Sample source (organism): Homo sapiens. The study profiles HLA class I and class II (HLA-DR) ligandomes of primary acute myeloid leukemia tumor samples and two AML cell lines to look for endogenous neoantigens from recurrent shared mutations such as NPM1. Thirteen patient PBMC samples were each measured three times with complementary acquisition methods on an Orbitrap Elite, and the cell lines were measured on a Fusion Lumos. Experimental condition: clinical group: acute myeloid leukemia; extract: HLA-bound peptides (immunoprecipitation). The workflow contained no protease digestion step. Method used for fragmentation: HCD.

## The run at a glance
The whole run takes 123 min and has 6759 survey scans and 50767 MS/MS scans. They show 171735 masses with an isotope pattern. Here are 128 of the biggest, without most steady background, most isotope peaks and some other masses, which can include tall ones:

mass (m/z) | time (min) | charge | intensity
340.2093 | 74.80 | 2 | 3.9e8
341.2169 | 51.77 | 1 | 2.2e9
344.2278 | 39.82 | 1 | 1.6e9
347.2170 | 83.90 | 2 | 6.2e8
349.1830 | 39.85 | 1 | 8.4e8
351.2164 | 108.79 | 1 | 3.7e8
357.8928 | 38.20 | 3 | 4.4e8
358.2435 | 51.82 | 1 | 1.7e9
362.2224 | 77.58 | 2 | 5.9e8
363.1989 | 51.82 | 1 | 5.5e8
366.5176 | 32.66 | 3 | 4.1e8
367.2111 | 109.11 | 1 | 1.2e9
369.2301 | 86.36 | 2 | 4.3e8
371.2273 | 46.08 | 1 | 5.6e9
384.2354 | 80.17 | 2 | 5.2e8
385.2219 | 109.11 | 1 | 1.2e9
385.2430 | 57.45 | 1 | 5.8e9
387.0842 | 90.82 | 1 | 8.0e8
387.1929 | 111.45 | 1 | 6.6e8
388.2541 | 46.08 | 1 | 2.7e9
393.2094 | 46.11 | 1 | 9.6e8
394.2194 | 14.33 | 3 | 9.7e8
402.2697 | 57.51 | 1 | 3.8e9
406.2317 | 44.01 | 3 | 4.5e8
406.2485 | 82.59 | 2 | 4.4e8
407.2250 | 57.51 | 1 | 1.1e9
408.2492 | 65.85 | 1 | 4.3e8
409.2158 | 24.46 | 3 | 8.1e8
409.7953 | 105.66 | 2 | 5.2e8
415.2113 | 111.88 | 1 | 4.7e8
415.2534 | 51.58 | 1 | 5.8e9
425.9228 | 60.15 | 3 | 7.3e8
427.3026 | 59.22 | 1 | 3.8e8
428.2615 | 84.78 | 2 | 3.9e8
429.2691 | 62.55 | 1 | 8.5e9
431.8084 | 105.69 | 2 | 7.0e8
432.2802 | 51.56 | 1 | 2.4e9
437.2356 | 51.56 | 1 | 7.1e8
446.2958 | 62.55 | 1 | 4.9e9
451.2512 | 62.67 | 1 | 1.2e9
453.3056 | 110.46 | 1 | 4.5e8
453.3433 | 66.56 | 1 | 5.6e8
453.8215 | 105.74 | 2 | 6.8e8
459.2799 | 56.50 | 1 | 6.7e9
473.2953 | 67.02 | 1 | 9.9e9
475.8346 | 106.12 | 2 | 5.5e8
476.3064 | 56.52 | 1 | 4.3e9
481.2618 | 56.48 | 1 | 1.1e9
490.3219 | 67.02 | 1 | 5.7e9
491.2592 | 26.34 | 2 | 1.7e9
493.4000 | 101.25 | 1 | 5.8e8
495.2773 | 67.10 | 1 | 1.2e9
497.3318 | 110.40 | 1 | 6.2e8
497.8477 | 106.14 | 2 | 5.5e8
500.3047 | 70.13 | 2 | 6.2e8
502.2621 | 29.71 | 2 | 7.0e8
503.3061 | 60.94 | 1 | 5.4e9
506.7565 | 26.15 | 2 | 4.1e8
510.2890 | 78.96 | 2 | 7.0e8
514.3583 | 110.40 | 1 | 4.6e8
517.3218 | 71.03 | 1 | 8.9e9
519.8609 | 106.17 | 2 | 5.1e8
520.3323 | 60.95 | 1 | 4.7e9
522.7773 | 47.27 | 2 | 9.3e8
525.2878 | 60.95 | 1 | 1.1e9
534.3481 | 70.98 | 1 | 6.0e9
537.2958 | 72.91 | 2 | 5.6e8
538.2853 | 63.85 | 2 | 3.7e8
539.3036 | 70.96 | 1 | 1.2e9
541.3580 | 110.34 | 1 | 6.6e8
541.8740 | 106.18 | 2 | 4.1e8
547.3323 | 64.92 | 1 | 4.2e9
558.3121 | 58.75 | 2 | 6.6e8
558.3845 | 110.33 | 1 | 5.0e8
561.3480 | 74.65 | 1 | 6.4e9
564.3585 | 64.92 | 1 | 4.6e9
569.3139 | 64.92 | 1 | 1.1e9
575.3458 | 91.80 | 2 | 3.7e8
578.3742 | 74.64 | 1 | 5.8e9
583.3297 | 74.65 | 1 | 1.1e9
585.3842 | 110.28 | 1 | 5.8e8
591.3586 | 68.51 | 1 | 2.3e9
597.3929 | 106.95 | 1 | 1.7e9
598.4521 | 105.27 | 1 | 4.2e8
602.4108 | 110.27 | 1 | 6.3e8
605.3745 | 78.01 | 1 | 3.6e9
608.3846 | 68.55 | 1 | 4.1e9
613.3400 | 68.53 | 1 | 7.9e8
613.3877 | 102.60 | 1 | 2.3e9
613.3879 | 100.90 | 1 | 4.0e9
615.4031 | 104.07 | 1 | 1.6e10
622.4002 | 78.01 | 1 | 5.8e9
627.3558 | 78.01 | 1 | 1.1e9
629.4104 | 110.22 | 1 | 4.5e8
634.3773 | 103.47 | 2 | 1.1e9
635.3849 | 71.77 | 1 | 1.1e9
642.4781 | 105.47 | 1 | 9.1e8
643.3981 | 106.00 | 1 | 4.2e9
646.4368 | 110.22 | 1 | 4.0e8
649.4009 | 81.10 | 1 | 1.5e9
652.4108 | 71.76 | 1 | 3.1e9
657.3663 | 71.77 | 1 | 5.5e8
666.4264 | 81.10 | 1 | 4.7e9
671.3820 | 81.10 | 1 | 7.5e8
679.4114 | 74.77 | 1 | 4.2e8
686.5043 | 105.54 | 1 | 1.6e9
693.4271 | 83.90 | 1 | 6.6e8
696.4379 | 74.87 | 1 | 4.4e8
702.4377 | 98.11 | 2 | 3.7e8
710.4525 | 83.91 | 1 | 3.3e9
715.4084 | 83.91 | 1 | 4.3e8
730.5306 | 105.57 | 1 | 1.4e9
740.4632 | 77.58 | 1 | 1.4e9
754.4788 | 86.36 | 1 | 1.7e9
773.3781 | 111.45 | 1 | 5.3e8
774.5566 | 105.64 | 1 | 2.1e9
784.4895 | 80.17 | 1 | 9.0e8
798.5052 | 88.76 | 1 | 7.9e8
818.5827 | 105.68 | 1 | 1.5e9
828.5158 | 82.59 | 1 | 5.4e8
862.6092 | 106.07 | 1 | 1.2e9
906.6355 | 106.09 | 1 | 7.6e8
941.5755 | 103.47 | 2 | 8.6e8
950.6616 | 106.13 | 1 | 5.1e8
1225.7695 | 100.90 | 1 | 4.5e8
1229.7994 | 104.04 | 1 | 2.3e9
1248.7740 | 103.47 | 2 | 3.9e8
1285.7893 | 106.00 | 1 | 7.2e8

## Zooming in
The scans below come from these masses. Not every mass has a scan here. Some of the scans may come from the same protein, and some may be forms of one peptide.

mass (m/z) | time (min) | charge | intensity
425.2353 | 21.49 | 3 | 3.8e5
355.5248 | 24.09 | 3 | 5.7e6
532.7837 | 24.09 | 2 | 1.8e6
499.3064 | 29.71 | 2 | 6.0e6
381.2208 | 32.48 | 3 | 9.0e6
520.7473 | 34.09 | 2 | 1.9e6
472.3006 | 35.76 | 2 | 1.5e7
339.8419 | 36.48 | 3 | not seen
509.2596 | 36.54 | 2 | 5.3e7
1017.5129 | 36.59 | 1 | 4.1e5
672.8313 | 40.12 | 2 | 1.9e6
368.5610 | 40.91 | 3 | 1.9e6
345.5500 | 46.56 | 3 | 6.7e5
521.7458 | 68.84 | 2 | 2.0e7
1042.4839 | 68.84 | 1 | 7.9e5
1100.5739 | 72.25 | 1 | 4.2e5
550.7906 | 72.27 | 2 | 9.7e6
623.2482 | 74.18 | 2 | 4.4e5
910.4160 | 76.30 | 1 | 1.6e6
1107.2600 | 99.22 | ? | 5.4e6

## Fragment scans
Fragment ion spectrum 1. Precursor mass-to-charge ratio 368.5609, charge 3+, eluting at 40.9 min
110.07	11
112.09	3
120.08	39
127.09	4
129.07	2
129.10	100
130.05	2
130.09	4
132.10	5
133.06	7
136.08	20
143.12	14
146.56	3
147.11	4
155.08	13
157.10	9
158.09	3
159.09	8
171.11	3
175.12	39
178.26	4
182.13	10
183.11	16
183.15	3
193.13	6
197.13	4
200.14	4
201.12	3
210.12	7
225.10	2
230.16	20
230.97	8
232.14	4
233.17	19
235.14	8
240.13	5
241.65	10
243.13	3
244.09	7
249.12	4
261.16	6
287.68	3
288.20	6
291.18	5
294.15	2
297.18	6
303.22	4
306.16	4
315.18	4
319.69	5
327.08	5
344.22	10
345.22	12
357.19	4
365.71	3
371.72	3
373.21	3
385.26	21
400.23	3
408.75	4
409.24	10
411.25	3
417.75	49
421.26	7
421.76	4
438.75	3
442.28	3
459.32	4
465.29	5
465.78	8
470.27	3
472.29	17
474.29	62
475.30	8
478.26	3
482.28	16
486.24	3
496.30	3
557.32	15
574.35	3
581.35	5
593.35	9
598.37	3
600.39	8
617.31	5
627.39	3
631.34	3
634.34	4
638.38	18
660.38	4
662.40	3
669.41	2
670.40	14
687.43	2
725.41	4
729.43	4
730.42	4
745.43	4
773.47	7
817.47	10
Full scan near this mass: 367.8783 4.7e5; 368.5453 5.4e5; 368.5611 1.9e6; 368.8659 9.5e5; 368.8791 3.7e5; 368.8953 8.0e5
Top candidate: GVIFIDRKR - high, 99%
From: 1-acyl-sn-glycerol-3-phosphate acyltransferase alpha (AGPAT1, Q99943)
Ion assignments: 112.09 [imm R-NH3] | 120.08 [imm F] | 129.10 [a2] | 157.10 [b2] | 158.09 [y1-NH3] | 175.12 [y1] | 230.16 [y3^2+] | 233.17 [internal IF-CO] | 261.16 [internal IF] | 287.68 [y4^2+] | 303.22 [y2] | 344.22 [y5^2+] | 408.75 [y6-H2O^2+] | 409.24 [y6-NH3^2+] | 417.75 [y6^2+] | 459.32 [y3] | 465.29 [b8^2+] | 465.78 [y7-NH3^2+] | 474.29 [y7^2+] | 557.32 [y4-NH3] | 574.35 [y4] | 670.40 [y5-NH3] | 687.43 [y5] | 817.47 [y6-NH3]

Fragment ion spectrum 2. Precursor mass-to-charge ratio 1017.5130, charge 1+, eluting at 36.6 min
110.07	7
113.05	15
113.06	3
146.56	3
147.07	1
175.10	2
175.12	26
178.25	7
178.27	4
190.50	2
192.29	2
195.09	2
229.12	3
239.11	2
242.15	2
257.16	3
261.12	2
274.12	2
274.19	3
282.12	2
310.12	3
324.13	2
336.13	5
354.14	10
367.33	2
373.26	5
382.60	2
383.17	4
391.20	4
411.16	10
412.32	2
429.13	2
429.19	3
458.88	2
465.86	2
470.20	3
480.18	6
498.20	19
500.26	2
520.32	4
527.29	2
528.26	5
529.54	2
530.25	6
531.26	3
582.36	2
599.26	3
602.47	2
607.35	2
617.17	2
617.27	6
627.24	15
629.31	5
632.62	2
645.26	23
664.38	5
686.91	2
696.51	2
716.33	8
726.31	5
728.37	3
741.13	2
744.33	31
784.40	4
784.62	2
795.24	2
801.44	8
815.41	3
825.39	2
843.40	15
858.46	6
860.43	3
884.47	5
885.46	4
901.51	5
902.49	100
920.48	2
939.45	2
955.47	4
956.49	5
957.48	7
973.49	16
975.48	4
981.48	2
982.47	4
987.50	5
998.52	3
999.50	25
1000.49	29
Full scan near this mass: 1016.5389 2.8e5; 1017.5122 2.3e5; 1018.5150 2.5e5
Top candidate: DTHGSFVVR - high, 99%
From: Nucleolar protein 9 (NOP9, Q86U38)
Ion assignments: 110.07 [imm H] | 175.12 [y1] | 195.09 [internal HG] | 239.11 [internal TH] | 274.19 [y2] | 282.12 [internal HGS] | 354.14 [b3] | 373.26 [y3] | 383.17 [a4] | 391.20 [internal GSFV] | 411.16 [b4] | 429.19 [internal HGSF] | 470.20 [a5] | 480.18 [b5-H2O] | 498.20 [b5] | 520.32 [y4] | 607.35 [y5] | 617.27 [a6] | 627.24 [b6-H2O] | 645.26 [b6] | 664.38 [y6] | 716.33 [a7] | 726.31 [b7-H2O] | 744.33 [b7] | 784.40 [y7-NH3] | 801.44 [y7] | 815.41 [a8] | 825.39 [b8-H2O] | 843.40 [b8] | 884.47 [y8-H2O] | 885.46 [y8-NH3] | 902.49 [y8] | 999.50 [parent-H2O] | 1000.49 [parent-NH3]

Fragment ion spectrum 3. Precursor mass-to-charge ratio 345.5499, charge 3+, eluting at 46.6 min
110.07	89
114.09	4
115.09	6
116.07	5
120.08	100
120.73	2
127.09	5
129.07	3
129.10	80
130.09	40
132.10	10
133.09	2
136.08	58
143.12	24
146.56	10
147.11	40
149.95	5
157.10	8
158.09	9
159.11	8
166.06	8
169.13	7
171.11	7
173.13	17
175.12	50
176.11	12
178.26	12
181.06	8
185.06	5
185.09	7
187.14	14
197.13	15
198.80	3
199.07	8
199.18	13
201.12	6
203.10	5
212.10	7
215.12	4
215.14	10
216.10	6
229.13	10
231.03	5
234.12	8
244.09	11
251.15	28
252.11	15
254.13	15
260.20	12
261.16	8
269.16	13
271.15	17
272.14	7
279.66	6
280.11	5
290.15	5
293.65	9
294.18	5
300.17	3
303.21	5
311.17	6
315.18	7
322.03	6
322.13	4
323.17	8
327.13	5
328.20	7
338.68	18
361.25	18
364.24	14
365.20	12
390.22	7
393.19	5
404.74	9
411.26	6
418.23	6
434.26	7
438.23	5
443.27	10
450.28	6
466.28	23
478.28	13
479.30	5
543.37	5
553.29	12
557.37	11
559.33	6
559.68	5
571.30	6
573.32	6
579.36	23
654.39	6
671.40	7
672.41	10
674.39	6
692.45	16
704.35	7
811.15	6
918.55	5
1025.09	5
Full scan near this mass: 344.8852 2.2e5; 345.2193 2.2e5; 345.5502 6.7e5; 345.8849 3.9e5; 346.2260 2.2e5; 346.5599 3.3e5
Top candidate: ILHNPVTLK - high, 99%
From: Probable ATP-dependent RNA helicase DDX56 (DDX56, Q9NY93)
Ion assignments: 110.07 [imm H] | 129.10 [y1-H2O] | 130.09 [y1-NH3] | 147.11 [y1] | 199.18 [a2] | 260.20 [y2] | 279.66 [b5-NH3^2+] | 311.17 [internal NPV] | 361.25 [y3] | 364.24 [b3] | 365.20 [internal LHN] | 404.74 [y7^2+] | 411.26 [internal PVTL] | 478.28 [b4] | 557.37 [y5] | 654.39 [y6-NH3] | 671.40 [y6] | 674.39 [b6]

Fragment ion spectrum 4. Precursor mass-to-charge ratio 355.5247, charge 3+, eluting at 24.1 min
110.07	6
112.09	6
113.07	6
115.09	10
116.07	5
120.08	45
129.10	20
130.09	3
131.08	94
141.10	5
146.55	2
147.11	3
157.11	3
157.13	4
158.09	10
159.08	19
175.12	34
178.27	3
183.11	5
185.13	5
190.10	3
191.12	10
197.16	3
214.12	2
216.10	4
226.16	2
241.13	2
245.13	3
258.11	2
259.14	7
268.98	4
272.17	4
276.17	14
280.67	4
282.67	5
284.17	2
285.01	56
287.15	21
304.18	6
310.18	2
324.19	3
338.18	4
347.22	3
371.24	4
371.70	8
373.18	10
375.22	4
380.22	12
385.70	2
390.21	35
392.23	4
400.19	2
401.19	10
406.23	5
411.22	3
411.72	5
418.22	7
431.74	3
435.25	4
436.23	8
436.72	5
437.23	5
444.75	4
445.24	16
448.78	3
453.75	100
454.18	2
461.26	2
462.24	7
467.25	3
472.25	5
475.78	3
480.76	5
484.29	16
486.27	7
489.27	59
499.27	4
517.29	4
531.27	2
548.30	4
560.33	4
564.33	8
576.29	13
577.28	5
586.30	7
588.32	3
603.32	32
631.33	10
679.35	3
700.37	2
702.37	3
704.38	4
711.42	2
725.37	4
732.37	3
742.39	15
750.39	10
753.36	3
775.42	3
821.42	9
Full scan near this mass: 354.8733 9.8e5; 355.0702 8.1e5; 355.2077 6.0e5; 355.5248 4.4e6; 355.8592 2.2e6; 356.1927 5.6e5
Top candidate: SAFRNVNTR - high, 99%
From: DNA-directed RNA polymerase I subunit RPA1 (POLR1A, O95602)
Ion assignments: 112.09 [imm R-NH3] | 120.08 [imm F] | 131.08 [a2] | 157.11 [y1-H2O] | 158.09 [y1-NH3] | 159.08 [b2] | 175.12 [y1] | 214.12 [internal NV] | 216.10 [internal NT] | 259.14 [y2-NH3] | 276.17 [y2] | 304.18 [internal FR] | 338.18 [b6^2+] | 371.70 [y6-NH3^2+] | 373.18 [y3-NH3] | 375.22 [internal AFR] | 380.22 [y6^2+] | 390.21 [y3] | 418.22 [internal FRN] | 436.72 [b8-H2O^2+] | 444.75 [y7-H2O^2+] | 445.24 [y7-NH3^2+] | 453.75 [y7^2+] | 462.24 [b4] | 472.25 [y4-NH3] | 480.76 [y8-NH3^2+] | 517.29 [internal FRNV] | 548.30 [a5] | 576.29 [b5] | 586.30 [y5-NH3] | 603.32 [y5] | 742.39 [y6-NH3]

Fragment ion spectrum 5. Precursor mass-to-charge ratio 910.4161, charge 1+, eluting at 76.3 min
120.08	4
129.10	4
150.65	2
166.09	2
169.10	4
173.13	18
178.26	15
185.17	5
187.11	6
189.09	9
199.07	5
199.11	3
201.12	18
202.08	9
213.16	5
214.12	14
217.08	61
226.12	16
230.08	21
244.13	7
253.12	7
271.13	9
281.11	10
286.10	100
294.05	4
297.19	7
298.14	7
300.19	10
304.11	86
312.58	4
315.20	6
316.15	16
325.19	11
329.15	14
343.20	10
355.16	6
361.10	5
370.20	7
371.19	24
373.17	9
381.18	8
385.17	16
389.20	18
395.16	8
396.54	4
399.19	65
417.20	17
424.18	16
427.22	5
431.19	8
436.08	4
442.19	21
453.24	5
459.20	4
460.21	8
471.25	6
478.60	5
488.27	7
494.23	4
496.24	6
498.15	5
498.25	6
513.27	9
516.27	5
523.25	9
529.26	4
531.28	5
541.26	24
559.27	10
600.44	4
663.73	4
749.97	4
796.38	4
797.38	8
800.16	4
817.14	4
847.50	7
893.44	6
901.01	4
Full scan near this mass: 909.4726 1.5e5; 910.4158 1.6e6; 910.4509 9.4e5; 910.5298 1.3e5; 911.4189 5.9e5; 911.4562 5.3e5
Top candidate: SESIVNDF - high, 99%
From: Transmembrane emp24 domain-containing protein 10 (TMED10, P49755)
Ion assignments: 120.08 [imm F] | 166.09 [y1] | 189.09 [a2] | 217.08 [b2] | 281.11 [y2] | 300.19 [internal SIV] | 304.11 [b3] | 329.15 [internal VND] | 389.20 [a4] | 395.16 [y3] | 399.19 [b4-H2O] | 417.20 [b4] | 488.27 [a5] | 494.23 [y4] | 498.25 [b5-H2O] | 516.27 [b5]
Likely interfering peptide: SEVGSVVSF (1+, m/z 910.45): 253.12 [y2] | 316.15 [b3] | 373.17 [b4] | 460.21 [b5] | 559.27 [b6]

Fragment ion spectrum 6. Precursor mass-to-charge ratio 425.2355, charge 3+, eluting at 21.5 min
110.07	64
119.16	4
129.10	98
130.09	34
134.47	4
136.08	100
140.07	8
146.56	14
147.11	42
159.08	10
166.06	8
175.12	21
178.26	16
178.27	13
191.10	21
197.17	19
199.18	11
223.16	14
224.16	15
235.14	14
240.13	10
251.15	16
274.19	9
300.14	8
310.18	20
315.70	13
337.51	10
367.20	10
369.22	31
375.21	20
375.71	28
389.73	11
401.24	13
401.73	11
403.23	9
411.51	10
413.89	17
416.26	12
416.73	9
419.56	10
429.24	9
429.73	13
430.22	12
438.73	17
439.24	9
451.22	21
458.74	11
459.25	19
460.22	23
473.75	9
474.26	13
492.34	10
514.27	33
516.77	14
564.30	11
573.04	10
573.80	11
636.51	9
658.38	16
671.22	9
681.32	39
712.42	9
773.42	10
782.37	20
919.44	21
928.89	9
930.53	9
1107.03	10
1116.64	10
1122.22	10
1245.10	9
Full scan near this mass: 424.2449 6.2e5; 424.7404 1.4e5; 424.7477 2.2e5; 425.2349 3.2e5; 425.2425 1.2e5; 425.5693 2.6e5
Top candidate: KIIHTGENAYK - high, 99%
From: Zinc finger protein 724 (ZNF724, A8MTY0)
Ion assignments: 110.07 [imm H] | 129.10 [y1-H2O] | 130.09 [y1-NH3] | 136.08 [imm Y] | 147.11 [y1] | 310.18 [y2] | 419.56 [parent-NH3^3+] | 438.73 [b8-NH3^2+] | 451.22 [y8-H2O^2+] | 460.22 [y8^2+] | 474.26 [b9-NH3^2+] | 516.77 [y9^2+] | 564.30 [b10^2+] | 681.32 [y6] | 782.37 [y7] | 919.44 [y8]

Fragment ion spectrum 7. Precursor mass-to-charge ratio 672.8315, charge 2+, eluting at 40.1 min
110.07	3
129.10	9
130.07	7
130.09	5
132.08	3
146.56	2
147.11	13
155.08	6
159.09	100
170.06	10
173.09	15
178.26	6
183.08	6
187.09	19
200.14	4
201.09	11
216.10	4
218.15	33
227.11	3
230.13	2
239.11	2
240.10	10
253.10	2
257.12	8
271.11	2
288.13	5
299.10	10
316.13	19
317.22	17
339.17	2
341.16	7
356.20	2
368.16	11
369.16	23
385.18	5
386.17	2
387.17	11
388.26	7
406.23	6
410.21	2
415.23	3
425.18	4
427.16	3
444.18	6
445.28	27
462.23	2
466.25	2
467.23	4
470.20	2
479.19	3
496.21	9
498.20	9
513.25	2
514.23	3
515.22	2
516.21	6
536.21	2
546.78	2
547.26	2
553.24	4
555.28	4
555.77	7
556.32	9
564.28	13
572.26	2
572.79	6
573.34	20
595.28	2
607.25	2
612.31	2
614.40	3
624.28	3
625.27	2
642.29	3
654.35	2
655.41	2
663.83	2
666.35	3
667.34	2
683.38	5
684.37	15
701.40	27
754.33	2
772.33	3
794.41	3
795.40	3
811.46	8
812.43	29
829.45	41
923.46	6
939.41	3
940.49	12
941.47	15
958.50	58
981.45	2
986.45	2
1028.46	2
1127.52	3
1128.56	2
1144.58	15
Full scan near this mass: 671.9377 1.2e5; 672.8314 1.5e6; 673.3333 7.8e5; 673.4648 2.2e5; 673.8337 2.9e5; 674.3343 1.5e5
Top candidate: EAWEQQQGAVAK - high, 99%
From: Nucleolar protein 9 (NOP9, Q86U38)
Ion assignments: 129.10 [y1-H2O] | 130.09 [y1-NH3] | 147.11 [y1] | 159.09 [imm W] | 173.09 [a2] | 183.08 [b2-H2O] | 200.14 [y2-H2O] | 201.09 [b2] | 218.15 [y2] | 257.12 [internal QQ] | 288.13 [internal WE-CO] | 316.13 [internal WE] | 317.22 [y3] | 356.20 [internal QGAV] | 368.16 [internal EQQ-H2O] | 369.16 [b3-H2O] | 385.18 [internal QQQ] | 386.17 [internal EQQ] | 387.17 [b3] | 388.26 [y4] | 415.23 [y8^2+] | 445.28 [y5] | 498.20 [b4-H2O] | 515.22 [internal AWEQ] | 516.21 [b4] | 556.32 [y6-NH3] | 564.28 [y10-NH3^2+] | 572.79 [y10^2+] | 573.34 [y6] | 663.83 [parent-H2O^2+] | 684.37 [y7-NH3] | 701.40 [y7] | 772.33 [b6] | 812.43 [y8-NH3] | 829.45 [y8] | 940.49 [y9-H2O] | 941.47 [y9-NH3] | 958.50 [y9] | 1144.58 [y10]

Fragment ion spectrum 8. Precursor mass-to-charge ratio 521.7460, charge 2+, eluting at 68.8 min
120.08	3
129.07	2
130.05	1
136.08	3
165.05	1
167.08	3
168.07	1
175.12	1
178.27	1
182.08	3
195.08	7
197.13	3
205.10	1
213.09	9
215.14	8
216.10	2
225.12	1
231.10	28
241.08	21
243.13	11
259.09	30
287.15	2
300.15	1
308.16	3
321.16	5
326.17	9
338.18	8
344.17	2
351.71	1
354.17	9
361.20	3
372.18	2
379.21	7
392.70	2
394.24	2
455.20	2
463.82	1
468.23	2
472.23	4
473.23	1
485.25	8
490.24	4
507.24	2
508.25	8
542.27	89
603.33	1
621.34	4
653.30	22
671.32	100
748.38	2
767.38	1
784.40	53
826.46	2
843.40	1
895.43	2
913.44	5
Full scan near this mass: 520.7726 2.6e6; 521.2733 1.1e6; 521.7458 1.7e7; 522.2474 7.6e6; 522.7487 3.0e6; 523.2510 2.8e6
Top candidate: EEIEGFRY - high, 99%
From: Probable ATP-dependent RNA helicase DDX56 (DDX56, Q9NY93)
Ion assignments: 120.08 [imm F] | 136.08 [imm Y] | 182.08 [y1] | 205.10 [internal GF] | 215.14 [internal EI-CO] | 225.12 [internal EI-H2O] | 231.10 [a2] | 241.08 [b2-H2O] | 243.13 [internal EI] | 259.09 [b2] | 300.15 [internal IEG] | 321.16 [y2-NH3] | 338.18 [y2] | 354.17 [b3-H2O] | 361.20 [internal GFR] | 372.18 [b3] | 392.70 [y6^2+] | 468.23 [y3-NH3] | 485.25 [y3] | 490.24 [internal EGFR] | 542.27 [y4] | 653.30 [y5-H2O] | 671.32 [y5] | 784.40 [y6] | 843.40 [b7-H2O] | 895.43 [y7-H2O] | 913.44 [y7]

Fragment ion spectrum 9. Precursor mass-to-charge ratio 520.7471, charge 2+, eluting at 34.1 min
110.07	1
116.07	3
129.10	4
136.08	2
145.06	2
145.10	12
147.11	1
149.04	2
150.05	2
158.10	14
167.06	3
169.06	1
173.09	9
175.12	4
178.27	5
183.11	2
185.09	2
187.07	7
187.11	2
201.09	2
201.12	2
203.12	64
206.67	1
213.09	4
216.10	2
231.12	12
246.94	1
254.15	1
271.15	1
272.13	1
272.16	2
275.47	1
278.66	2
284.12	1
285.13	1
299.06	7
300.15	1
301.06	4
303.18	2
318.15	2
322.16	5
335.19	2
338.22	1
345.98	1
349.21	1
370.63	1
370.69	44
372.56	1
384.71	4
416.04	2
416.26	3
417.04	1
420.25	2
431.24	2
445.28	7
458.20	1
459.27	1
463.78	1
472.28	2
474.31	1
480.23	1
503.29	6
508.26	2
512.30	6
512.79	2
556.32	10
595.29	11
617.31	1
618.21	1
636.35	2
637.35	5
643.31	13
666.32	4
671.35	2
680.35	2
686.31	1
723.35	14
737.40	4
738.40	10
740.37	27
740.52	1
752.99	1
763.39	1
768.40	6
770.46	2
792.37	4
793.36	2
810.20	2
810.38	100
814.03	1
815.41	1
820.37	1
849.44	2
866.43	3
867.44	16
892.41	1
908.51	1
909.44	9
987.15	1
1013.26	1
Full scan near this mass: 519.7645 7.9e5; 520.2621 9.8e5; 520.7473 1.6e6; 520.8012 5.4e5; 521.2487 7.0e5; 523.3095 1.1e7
Top candidate: MVSGASMTTR - high, 99%
From: DNA-directed RNA polymerase I subunit RPA1 (POLR1A, O95602)
Ion assignments: 145.06 [internal SG] | 175.12 [y1] | 187.11 [internal VS] | 203.12 [a2] | 216.10 [internal SGA] | 231.12 [b2] | 318.15 [b3] | 508.26 [y4] | 595.29 [y5] | 666.32 [y6] | 723.35 [y7] | 792.37 [y8-H2O] | 793.36 [y8-NH3] | 810.38 [y8] | 892.41 [y9-NH3] | 909.44 [y9]
Likely interfering peptide: TAETGYIQR (2+, m/z 519.76): 173.09 [b2] | 303.18 [y2] | 416.26 [y3] | 636.35 [y5] | 737.40 [y6] | 866.43 [y7]

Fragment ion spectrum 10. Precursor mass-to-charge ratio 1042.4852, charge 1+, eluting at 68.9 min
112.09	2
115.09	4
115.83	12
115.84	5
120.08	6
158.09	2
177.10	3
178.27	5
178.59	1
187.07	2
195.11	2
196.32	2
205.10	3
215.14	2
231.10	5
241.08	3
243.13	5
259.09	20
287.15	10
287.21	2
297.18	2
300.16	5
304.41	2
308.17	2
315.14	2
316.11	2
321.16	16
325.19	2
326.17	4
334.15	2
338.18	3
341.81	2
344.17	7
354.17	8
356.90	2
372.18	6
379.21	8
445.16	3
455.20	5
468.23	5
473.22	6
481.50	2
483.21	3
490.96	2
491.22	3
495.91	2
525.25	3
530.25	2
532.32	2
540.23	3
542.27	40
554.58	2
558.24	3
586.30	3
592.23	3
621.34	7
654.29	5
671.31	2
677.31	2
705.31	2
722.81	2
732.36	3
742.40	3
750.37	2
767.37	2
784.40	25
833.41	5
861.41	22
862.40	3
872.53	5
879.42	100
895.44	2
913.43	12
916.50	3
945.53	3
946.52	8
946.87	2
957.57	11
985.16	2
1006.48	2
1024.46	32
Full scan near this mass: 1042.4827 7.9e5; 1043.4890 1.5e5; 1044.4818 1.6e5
The same neutral mass as scan 8, in a different charge state and at about the same time. Recurring here: that scan's b2, b3, y2, y4, y5, y6 and y7.
Top candidate: EEIEGFRY - high, 99%
From: Probable ATP-dependent RNA helicase DDX56 (DDX56, Q9NY93)
Ion assignments: 112.09 [imm R-NH3] | 120.08 [imm F] | 231.10 [a2] | 259.09 [b2] | 300.16 [internal IEG] | 338.18 [y2] | 372.18 [b3] | 483.21 [b4-H2O] | 525.25 [y4-NH3] | 540.23 [b5-H2O] | 542.27 [y4] | 558.24 [b5] | 654.29 [y5-NH3] | 671.31 [y5] | 677.31 [a6] | 705.31 [b6] | 767.37 [y6-NH3] | 784.40 [y6] | 833.41 [a7] | 861.41 [b7] | 895.44 [y7-H2O] | 913.43 [y7]

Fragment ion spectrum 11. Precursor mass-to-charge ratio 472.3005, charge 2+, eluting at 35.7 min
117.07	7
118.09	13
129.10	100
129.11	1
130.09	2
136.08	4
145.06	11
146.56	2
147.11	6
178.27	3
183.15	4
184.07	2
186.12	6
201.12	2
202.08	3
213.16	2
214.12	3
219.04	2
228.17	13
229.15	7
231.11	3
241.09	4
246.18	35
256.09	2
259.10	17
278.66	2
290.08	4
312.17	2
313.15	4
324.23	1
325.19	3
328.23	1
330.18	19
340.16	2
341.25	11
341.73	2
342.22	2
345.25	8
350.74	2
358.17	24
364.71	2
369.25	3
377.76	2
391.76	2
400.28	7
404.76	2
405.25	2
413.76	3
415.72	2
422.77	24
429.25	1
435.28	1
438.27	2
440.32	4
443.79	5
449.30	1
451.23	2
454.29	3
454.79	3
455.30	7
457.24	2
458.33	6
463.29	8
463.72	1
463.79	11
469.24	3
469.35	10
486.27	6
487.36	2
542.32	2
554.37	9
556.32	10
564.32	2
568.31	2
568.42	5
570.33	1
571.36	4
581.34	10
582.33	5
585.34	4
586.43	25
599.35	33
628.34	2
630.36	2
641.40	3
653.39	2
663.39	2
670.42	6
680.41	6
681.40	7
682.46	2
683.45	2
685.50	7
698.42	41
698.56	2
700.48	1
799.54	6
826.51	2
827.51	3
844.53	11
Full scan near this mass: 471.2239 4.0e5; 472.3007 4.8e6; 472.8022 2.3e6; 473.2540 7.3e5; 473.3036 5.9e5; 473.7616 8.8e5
Top candidate: GSNVKIVKV - high, 99%
From: ATP synthase F(1) complex subunit epsilon, mitochondrial (ATP5F1E, P56381)
Ion assignments: 117.07 [a2] | 118.09 [y1] | 145.06 [b2] | 184.07 [internal SN-H2O] | 186.12 [internal NV-CO] | 202.08 [internal SN] | 213.16 [internal IV] | 214.12 [internal NV] | 228.17 [y2-H2O] | 229.15 [y2-NH3] | 231.11 [a3] | 241.09 [b3-H2O] | 246.18 [y2] | 259.10 [b3] | 330.18 [a4] | 340.16 [b4-H2O] | 341.25 [internal VKI] | 342.22 [internal NVK] | 345.25 [y3] | 358.17 [b4] | 391.76 [y7-NH3^2+] | 400.28 [y7^2+] | 404.76 [b8-H2O^2+] | 405.25 [b8-H2O^2+ isotope] | 413.76 [b8^2+] | 429.25 [internal SNVK] | 435.28 [y8-NH3^2+] | 440.32 [y4-H2O] | 443.79 [y8^2+] | 455.30 [internal NVKI] | 458.33 [y4] | 463.29 [parent-H2O^2+] | 463.79 [parent-NH3^2+] | 469.24 [b5-NH3] | 469.35 [internal KIVK] | 486.27 [b5] | 571.36 [a6] | 581.34 [b6-H2O] | 582.33 [b6-NH3] | 586.43 [y5] | 599.35 [b6] | 670.42 [a7] | 680.41 [b7-H2O] | 685.50 [y6] | 698.42 [b7] | 799.54 [y7] | 826.51 [b8]

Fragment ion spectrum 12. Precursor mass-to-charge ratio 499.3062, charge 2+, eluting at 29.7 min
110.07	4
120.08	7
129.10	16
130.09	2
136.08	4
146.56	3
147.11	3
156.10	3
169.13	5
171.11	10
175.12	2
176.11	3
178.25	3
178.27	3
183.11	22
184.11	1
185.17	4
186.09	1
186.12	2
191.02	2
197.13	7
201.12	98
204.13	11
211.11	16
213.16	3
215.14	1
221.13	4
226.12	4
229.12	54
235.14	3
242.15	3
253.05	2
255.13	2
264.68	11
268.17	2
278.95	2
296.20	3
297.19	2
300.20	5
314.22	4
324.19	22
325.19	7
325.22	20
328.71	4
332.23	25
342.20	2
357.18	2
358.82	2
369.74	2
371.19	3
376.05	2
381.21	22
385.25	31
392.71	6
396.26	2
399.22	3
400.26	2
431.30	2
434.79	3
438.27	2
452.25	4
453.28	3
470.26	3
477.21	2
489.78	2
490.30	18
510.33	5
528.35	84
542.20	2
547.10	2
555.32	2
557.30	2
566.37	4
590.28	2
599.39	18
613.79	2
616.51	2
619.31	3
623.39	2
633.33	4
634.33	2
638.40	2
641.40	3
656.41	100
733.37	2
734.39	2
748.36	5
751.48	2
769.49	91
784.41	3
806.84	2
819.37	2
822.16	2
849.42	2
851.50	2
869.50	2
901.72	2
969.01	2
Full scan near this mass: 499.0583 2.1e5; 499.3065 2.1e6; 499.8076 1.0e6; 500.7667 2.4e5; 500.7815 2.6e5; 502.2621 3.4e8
Top candidate: EVLGAPVKGK - high, 99%
From: Probable ATP-dependent RNA helicase DDX56 (DDX56, Q9NY93)
Ion assignments: 129.10 [y1-H2O] | 130.09 [y1-NH3] | 147.11 [y1] | 169.13 [internal PV-CO] | 171.11 [internal LG] | 185.17 [internal VL-CO] | 186.12 [y2-H2O] | 197.13 [internal PV] | 201.12 [a2] | 204.13 [y2] | 211.11 [b2-H2O] | 213.16 [internal VL] | 226.12 [internal GAP] | 229.12 [b2] | 242.15 [internal LGA] | 264.68 [y5^2+] | 268.17 [internal APV] | 300.20 [y6^2+] | 314.22 [y3-H2O] | 324.19 [b3-H2O] | 325.19 [internal GAPV] | 325.22 [internal PVK] | 328.71 [y7^2+] | 332.23 [y3] | 342.20 [b3] | 381.21 [b4-H2O] | 385.25 [y8^2+] | 396.26 [internal APVK] | 399.22 [b4] | 431.30 [y4] | 434.79 [y9^2+] | 452.25 [b5-H2O] | 490.30 [parent-H2O^2+] | 528.35 [y5] | 599.39 [y6] | 656.41 [y7] | 769.49 [y8] | 851.50 [b9]

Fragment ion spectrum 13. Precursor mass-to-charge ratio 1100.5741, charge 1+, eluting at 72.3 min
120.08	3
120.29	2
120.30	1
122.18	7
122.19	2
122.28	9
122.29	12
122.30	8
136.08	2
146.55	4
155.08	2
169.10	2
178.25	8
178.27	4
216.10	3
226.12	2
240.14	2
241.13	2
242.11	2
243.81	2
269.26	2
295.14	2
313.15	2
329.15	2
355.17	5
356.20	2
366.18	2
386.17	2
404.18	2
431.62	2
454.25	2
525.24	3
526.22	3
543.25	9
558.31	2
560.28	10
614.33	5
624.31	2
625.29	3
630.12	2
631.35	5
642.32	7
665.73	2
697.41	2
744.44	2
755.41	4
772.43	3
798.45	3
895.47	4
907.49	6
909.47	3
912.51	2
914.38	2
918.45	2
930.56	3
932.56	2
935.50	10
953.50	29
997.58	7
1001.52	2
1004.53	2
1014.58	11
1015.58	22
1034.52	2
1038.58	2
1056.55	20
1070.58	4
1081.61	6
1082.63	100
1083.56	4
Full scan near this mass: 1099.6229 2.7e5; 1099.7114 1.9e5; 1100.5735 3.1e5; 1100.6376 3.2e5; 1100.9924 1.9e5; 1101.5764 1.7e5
Top candidate: STNTRVLYF - high, 99%
From: Transmembrane emp24 domain-containing protein 10 (TMED10, P49755)
Ion assignments: 120.08 [imm F] | 136.08 [imm Y] | 329.15 [y2] | 386.17 [b4-H2O] | 404.18 [b4] | 543.25 [b5-NH3] | 560.28 [b5] | 642.32 [b6-NH3] | 697.41 [y5] | 744.44 [a7] | 755.41 [b7-NH3] | 772.43 [b7] | 798.45 [y6] | 895.47 [y7-NH3] | 912.51 [y7] | 935.50 [b8] | 1083.56 [parent-NH3]

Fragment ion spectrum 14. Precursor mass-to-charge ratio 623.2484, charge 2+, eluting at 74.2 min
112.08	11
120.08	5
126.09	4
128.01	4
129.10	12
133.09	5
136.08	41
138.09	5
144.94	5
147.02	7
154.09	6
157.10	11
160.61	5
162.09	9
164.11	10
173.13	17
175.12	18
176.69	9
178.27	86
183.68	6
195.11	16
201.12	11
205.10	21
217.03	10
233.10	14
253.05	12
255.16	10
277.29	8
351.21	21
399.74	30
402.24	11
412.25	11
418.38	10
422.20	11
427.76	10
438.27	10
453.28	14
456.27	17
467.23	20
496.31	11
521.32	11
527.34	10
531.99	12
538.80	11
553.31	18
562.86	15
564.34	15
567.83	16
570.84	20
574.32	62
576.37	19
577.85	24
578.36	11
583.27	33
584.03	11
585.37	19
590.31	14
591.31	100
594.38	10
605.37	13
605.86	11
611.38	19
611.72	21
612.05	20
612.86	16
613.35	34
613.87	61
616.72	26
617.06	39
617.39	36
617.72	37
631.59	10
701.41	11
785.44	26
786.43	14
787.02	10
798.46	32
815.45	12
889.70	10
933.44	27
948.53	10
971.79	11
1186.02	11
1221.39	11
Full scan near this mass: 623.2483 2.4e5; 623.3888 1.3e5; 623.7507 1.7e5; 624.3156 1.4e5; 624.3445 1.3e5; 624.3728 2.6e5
Top candidate: unknown

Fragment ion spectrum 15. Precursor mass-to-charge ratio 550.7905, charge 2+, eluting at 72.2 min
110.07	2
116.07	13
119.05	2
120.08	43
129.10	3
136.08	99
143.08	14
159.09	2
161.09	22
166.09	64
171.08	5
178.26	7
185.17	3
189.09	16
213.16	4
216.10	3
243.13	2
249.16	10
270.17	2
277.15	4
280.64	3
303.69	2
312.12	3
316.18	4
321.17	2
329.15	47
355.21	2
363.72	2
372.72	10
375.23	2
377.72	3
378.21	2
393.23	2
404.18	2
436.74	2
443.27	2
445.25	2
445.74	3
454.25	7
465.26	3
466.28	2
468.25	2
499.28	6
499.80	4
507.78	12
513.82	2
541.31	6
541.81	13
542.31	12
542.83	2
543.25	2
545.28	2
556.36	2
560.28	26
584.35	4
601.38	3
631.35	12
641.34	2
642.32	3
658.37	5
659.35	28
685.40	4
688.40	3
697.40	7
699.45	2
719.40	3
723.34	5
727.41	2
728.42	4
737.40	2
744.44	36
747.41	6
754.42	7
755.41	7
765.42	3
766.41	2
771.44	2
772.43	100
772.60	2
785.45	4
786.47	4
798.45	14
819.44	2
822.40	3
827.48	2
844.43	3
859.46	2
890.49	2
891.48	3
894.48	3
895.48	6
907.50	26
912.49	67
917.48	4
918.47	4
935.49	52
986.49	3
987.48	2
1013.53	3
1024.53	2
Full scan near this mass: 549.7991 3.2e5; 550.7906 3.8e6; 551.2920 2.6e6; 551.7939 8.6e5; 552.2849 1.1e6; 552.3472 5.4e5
The same neutral mass as scan 13, in a different charge state and at about the same time. The peaks in common include scan 13's b4, b5, b7, b8, y2, y5, y6 and y7.
Top candidate: STNTRVLYF - high, 99%
From: Transmembrane emp24 domain-containing protein 10 (TMED10, P49755)
Ion assignments: 120.08 [imm F] | 136.08 [imm Y] | 161.09 [a2] | 166.09 [y1] | 171.08 [b2-H2O] | 185.17 [internal VL-CO] | 189.09 [b2] | 213.16 [internal VL] | 216.10 [internal TN] | 249.16 [internal LY-CO] | 277.15 [internal LY] | 280.64 [b5^2+] | 321.17 [b6-H2O^2+] | 329.15 [y2] | 377.72 [b7-H2O^2+] | 404.18 [b4] | 468.25 [b8^2+] | 541.31 [y4] | 543.25 [b5-NH3] | 560.28 [b5] | 631.35 [a6] | 642.32 [b6-NH3] | 659.35 [b6] | 697.40 [y5] | 744.44 [a7] | 754.42 [b7-H2O] | 772.43 [b7] | 798.45 [y6] | 894.48 [y7-H2O] | 907.50 [a8] | 912.49 [y7] | 917.48 [b8-H2O] | 918.47 [b8-NH3] | 935.49 [b8] | 1013.53 [y8]

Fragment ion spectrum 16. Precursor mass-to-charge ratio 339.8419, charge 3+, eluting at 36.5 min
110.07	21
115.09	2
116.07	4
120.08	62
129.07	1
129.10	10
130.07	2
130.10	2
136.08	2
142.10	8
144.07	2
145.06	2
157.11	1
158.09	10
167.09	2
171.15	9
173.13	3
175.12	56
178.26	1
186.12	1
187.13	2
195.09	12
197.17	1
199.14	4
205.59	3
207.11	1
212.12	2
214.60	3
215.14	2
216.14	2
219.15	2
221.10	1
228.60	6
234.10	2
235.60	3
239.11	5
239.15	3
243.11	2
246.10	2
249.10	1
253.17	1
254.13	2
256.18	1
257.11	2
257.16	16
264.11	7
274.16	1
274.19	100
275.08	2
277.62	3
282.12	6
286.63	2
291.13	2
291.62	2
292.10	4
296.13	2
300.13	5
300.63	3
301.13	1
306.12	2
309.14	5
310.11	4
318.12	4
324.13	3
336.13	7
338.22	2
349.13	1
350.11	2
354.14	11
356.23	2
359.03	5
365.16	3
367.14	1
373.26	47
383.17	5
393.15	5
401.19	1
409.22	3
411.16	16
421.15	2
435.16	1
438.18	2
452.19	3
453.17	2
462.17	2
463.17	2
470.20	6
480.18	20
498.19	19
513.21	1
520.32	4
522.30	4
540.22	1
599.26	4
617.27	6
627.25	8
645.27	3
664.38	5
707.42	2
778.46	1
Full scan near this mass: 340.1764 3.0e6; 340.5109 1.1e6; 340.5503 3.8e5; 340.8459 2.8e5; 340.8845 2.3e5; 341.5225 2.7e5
The same neutral mass as scan 2, at another charge and at about the same time. Shared peaks include that scan's b4, b5, b6, y1, y2, y3, y4 and y6.
Top candidate: DTHGSFVVR - high, 99%
From: Nucleolar protein 9 (NOP9, Q86U38)
Ion assignments: 110.07 [imm H] | 120.08 [imm F] | 145.06 [internal GS] | 157.11 [y1-H2O] | 158.09 [y1-NH3] | 167.09 [internal HG-CO] | 171.15 [internal VV-CO] | 175.12 [y1] | 187.13 [y3^2+] | 195.09 [internal HG] | 199.14 [internal VV] | 221.10 [internal TH-H2O] | 239.11 [internal TH] | 256.18 [y2-H2O] | 257.16 [y2-NH3] | 264.11 [internal HGS-H2O] | 274.19 [y2] | 282.12 [internal HGS] | 296.13 [internal THG] | 336.13 [b3-H2O] | 354.14 [b3] | 356.23 [y3-NH3] | 373.26 [y3] | 383.17 [a4] | 393.15 [b4-H2O] | 411.16 [b4] | 470.20 [a5] | 480.18 [b5-H2O] | 498.19 [b5] | 520.32 [y4] | 617.27 [a6] | 627.25 [b6-H2O] | 645.27 [b6] | 664.38 [y6]

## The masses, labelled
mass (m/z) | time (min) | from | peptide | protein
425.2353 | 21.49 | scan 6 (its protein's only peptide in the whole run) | KIIHTGENAYK | ZNF724 (rests on one peptide)
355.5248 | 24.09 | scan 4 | SAFRNVNTR | POLR1A
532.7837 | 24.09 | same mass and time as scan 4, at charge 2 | SAFRNVNTR | POLR1A
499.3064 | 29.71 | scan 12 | EVLGAPVKGK | DDX56
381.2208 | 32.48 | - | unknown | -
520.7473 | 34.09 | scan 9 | MVSGASMTTR | POLR1A
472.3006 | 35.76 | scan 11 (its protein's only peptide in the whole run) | GSNVKIVKV | ATP5F1E (rests on one peptide)
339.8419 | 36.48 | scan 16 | DTHGSFVVR | NOP9
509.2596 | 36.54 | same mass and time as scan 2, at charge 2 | DTHGSFVVR | NOP9
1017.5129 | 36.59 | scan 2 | DTHGSFVVR | NOP9
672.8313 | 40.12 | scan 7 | EAWEQQQGAVAK | NOP9
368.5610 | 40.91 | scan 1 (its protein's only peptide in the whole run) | GVIFIDRKR | AGPAT1 (rests on one peptide)
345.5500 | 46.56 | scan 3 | ILHNPVTLK | DDX56
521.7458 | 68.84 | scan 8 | EEIEGFRY | DDX56
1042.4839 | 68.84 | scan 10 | EEIEGFRY | DDX56
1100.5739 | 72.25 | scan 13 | STNTRVLYF | TMED10
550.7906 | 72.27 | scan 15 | STNTRVLYF | TMED10
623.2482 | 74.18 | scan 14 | unknown | -
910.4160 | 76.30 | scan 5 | SESIVNDF | TMED10
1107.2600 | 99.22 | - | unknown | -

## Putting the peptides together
- Scans 2, 7 and 16: 2 peptides of Nucleolar protein 9 (NOP9, Q86U38). These scans cover residues 200-208 and 614-625 of its 636 residues.
- Scans 3, 8, 10 and 12: 3 peptides of Probable ATP-dependent RNA helicase DDX56 (DDX56, Q9NY93). These scans cover residues 211-219, 318-327 and 421-428 of its 547 residues.
- Scans 4 and 9: 2 peptides of DNA-directed RNA polymerase I subunit RPA1 (POLR1A, O95602). These scans cover residues 635-644 and 1362-1370 of its 1720 residues.
- Scans 5, 13 and 15: 2 peptides of Transmembrane emp24 domain-containing protein 10 (TMED10, P49755). These scans cover residues 158-165 and 181-189 of its 219 residues.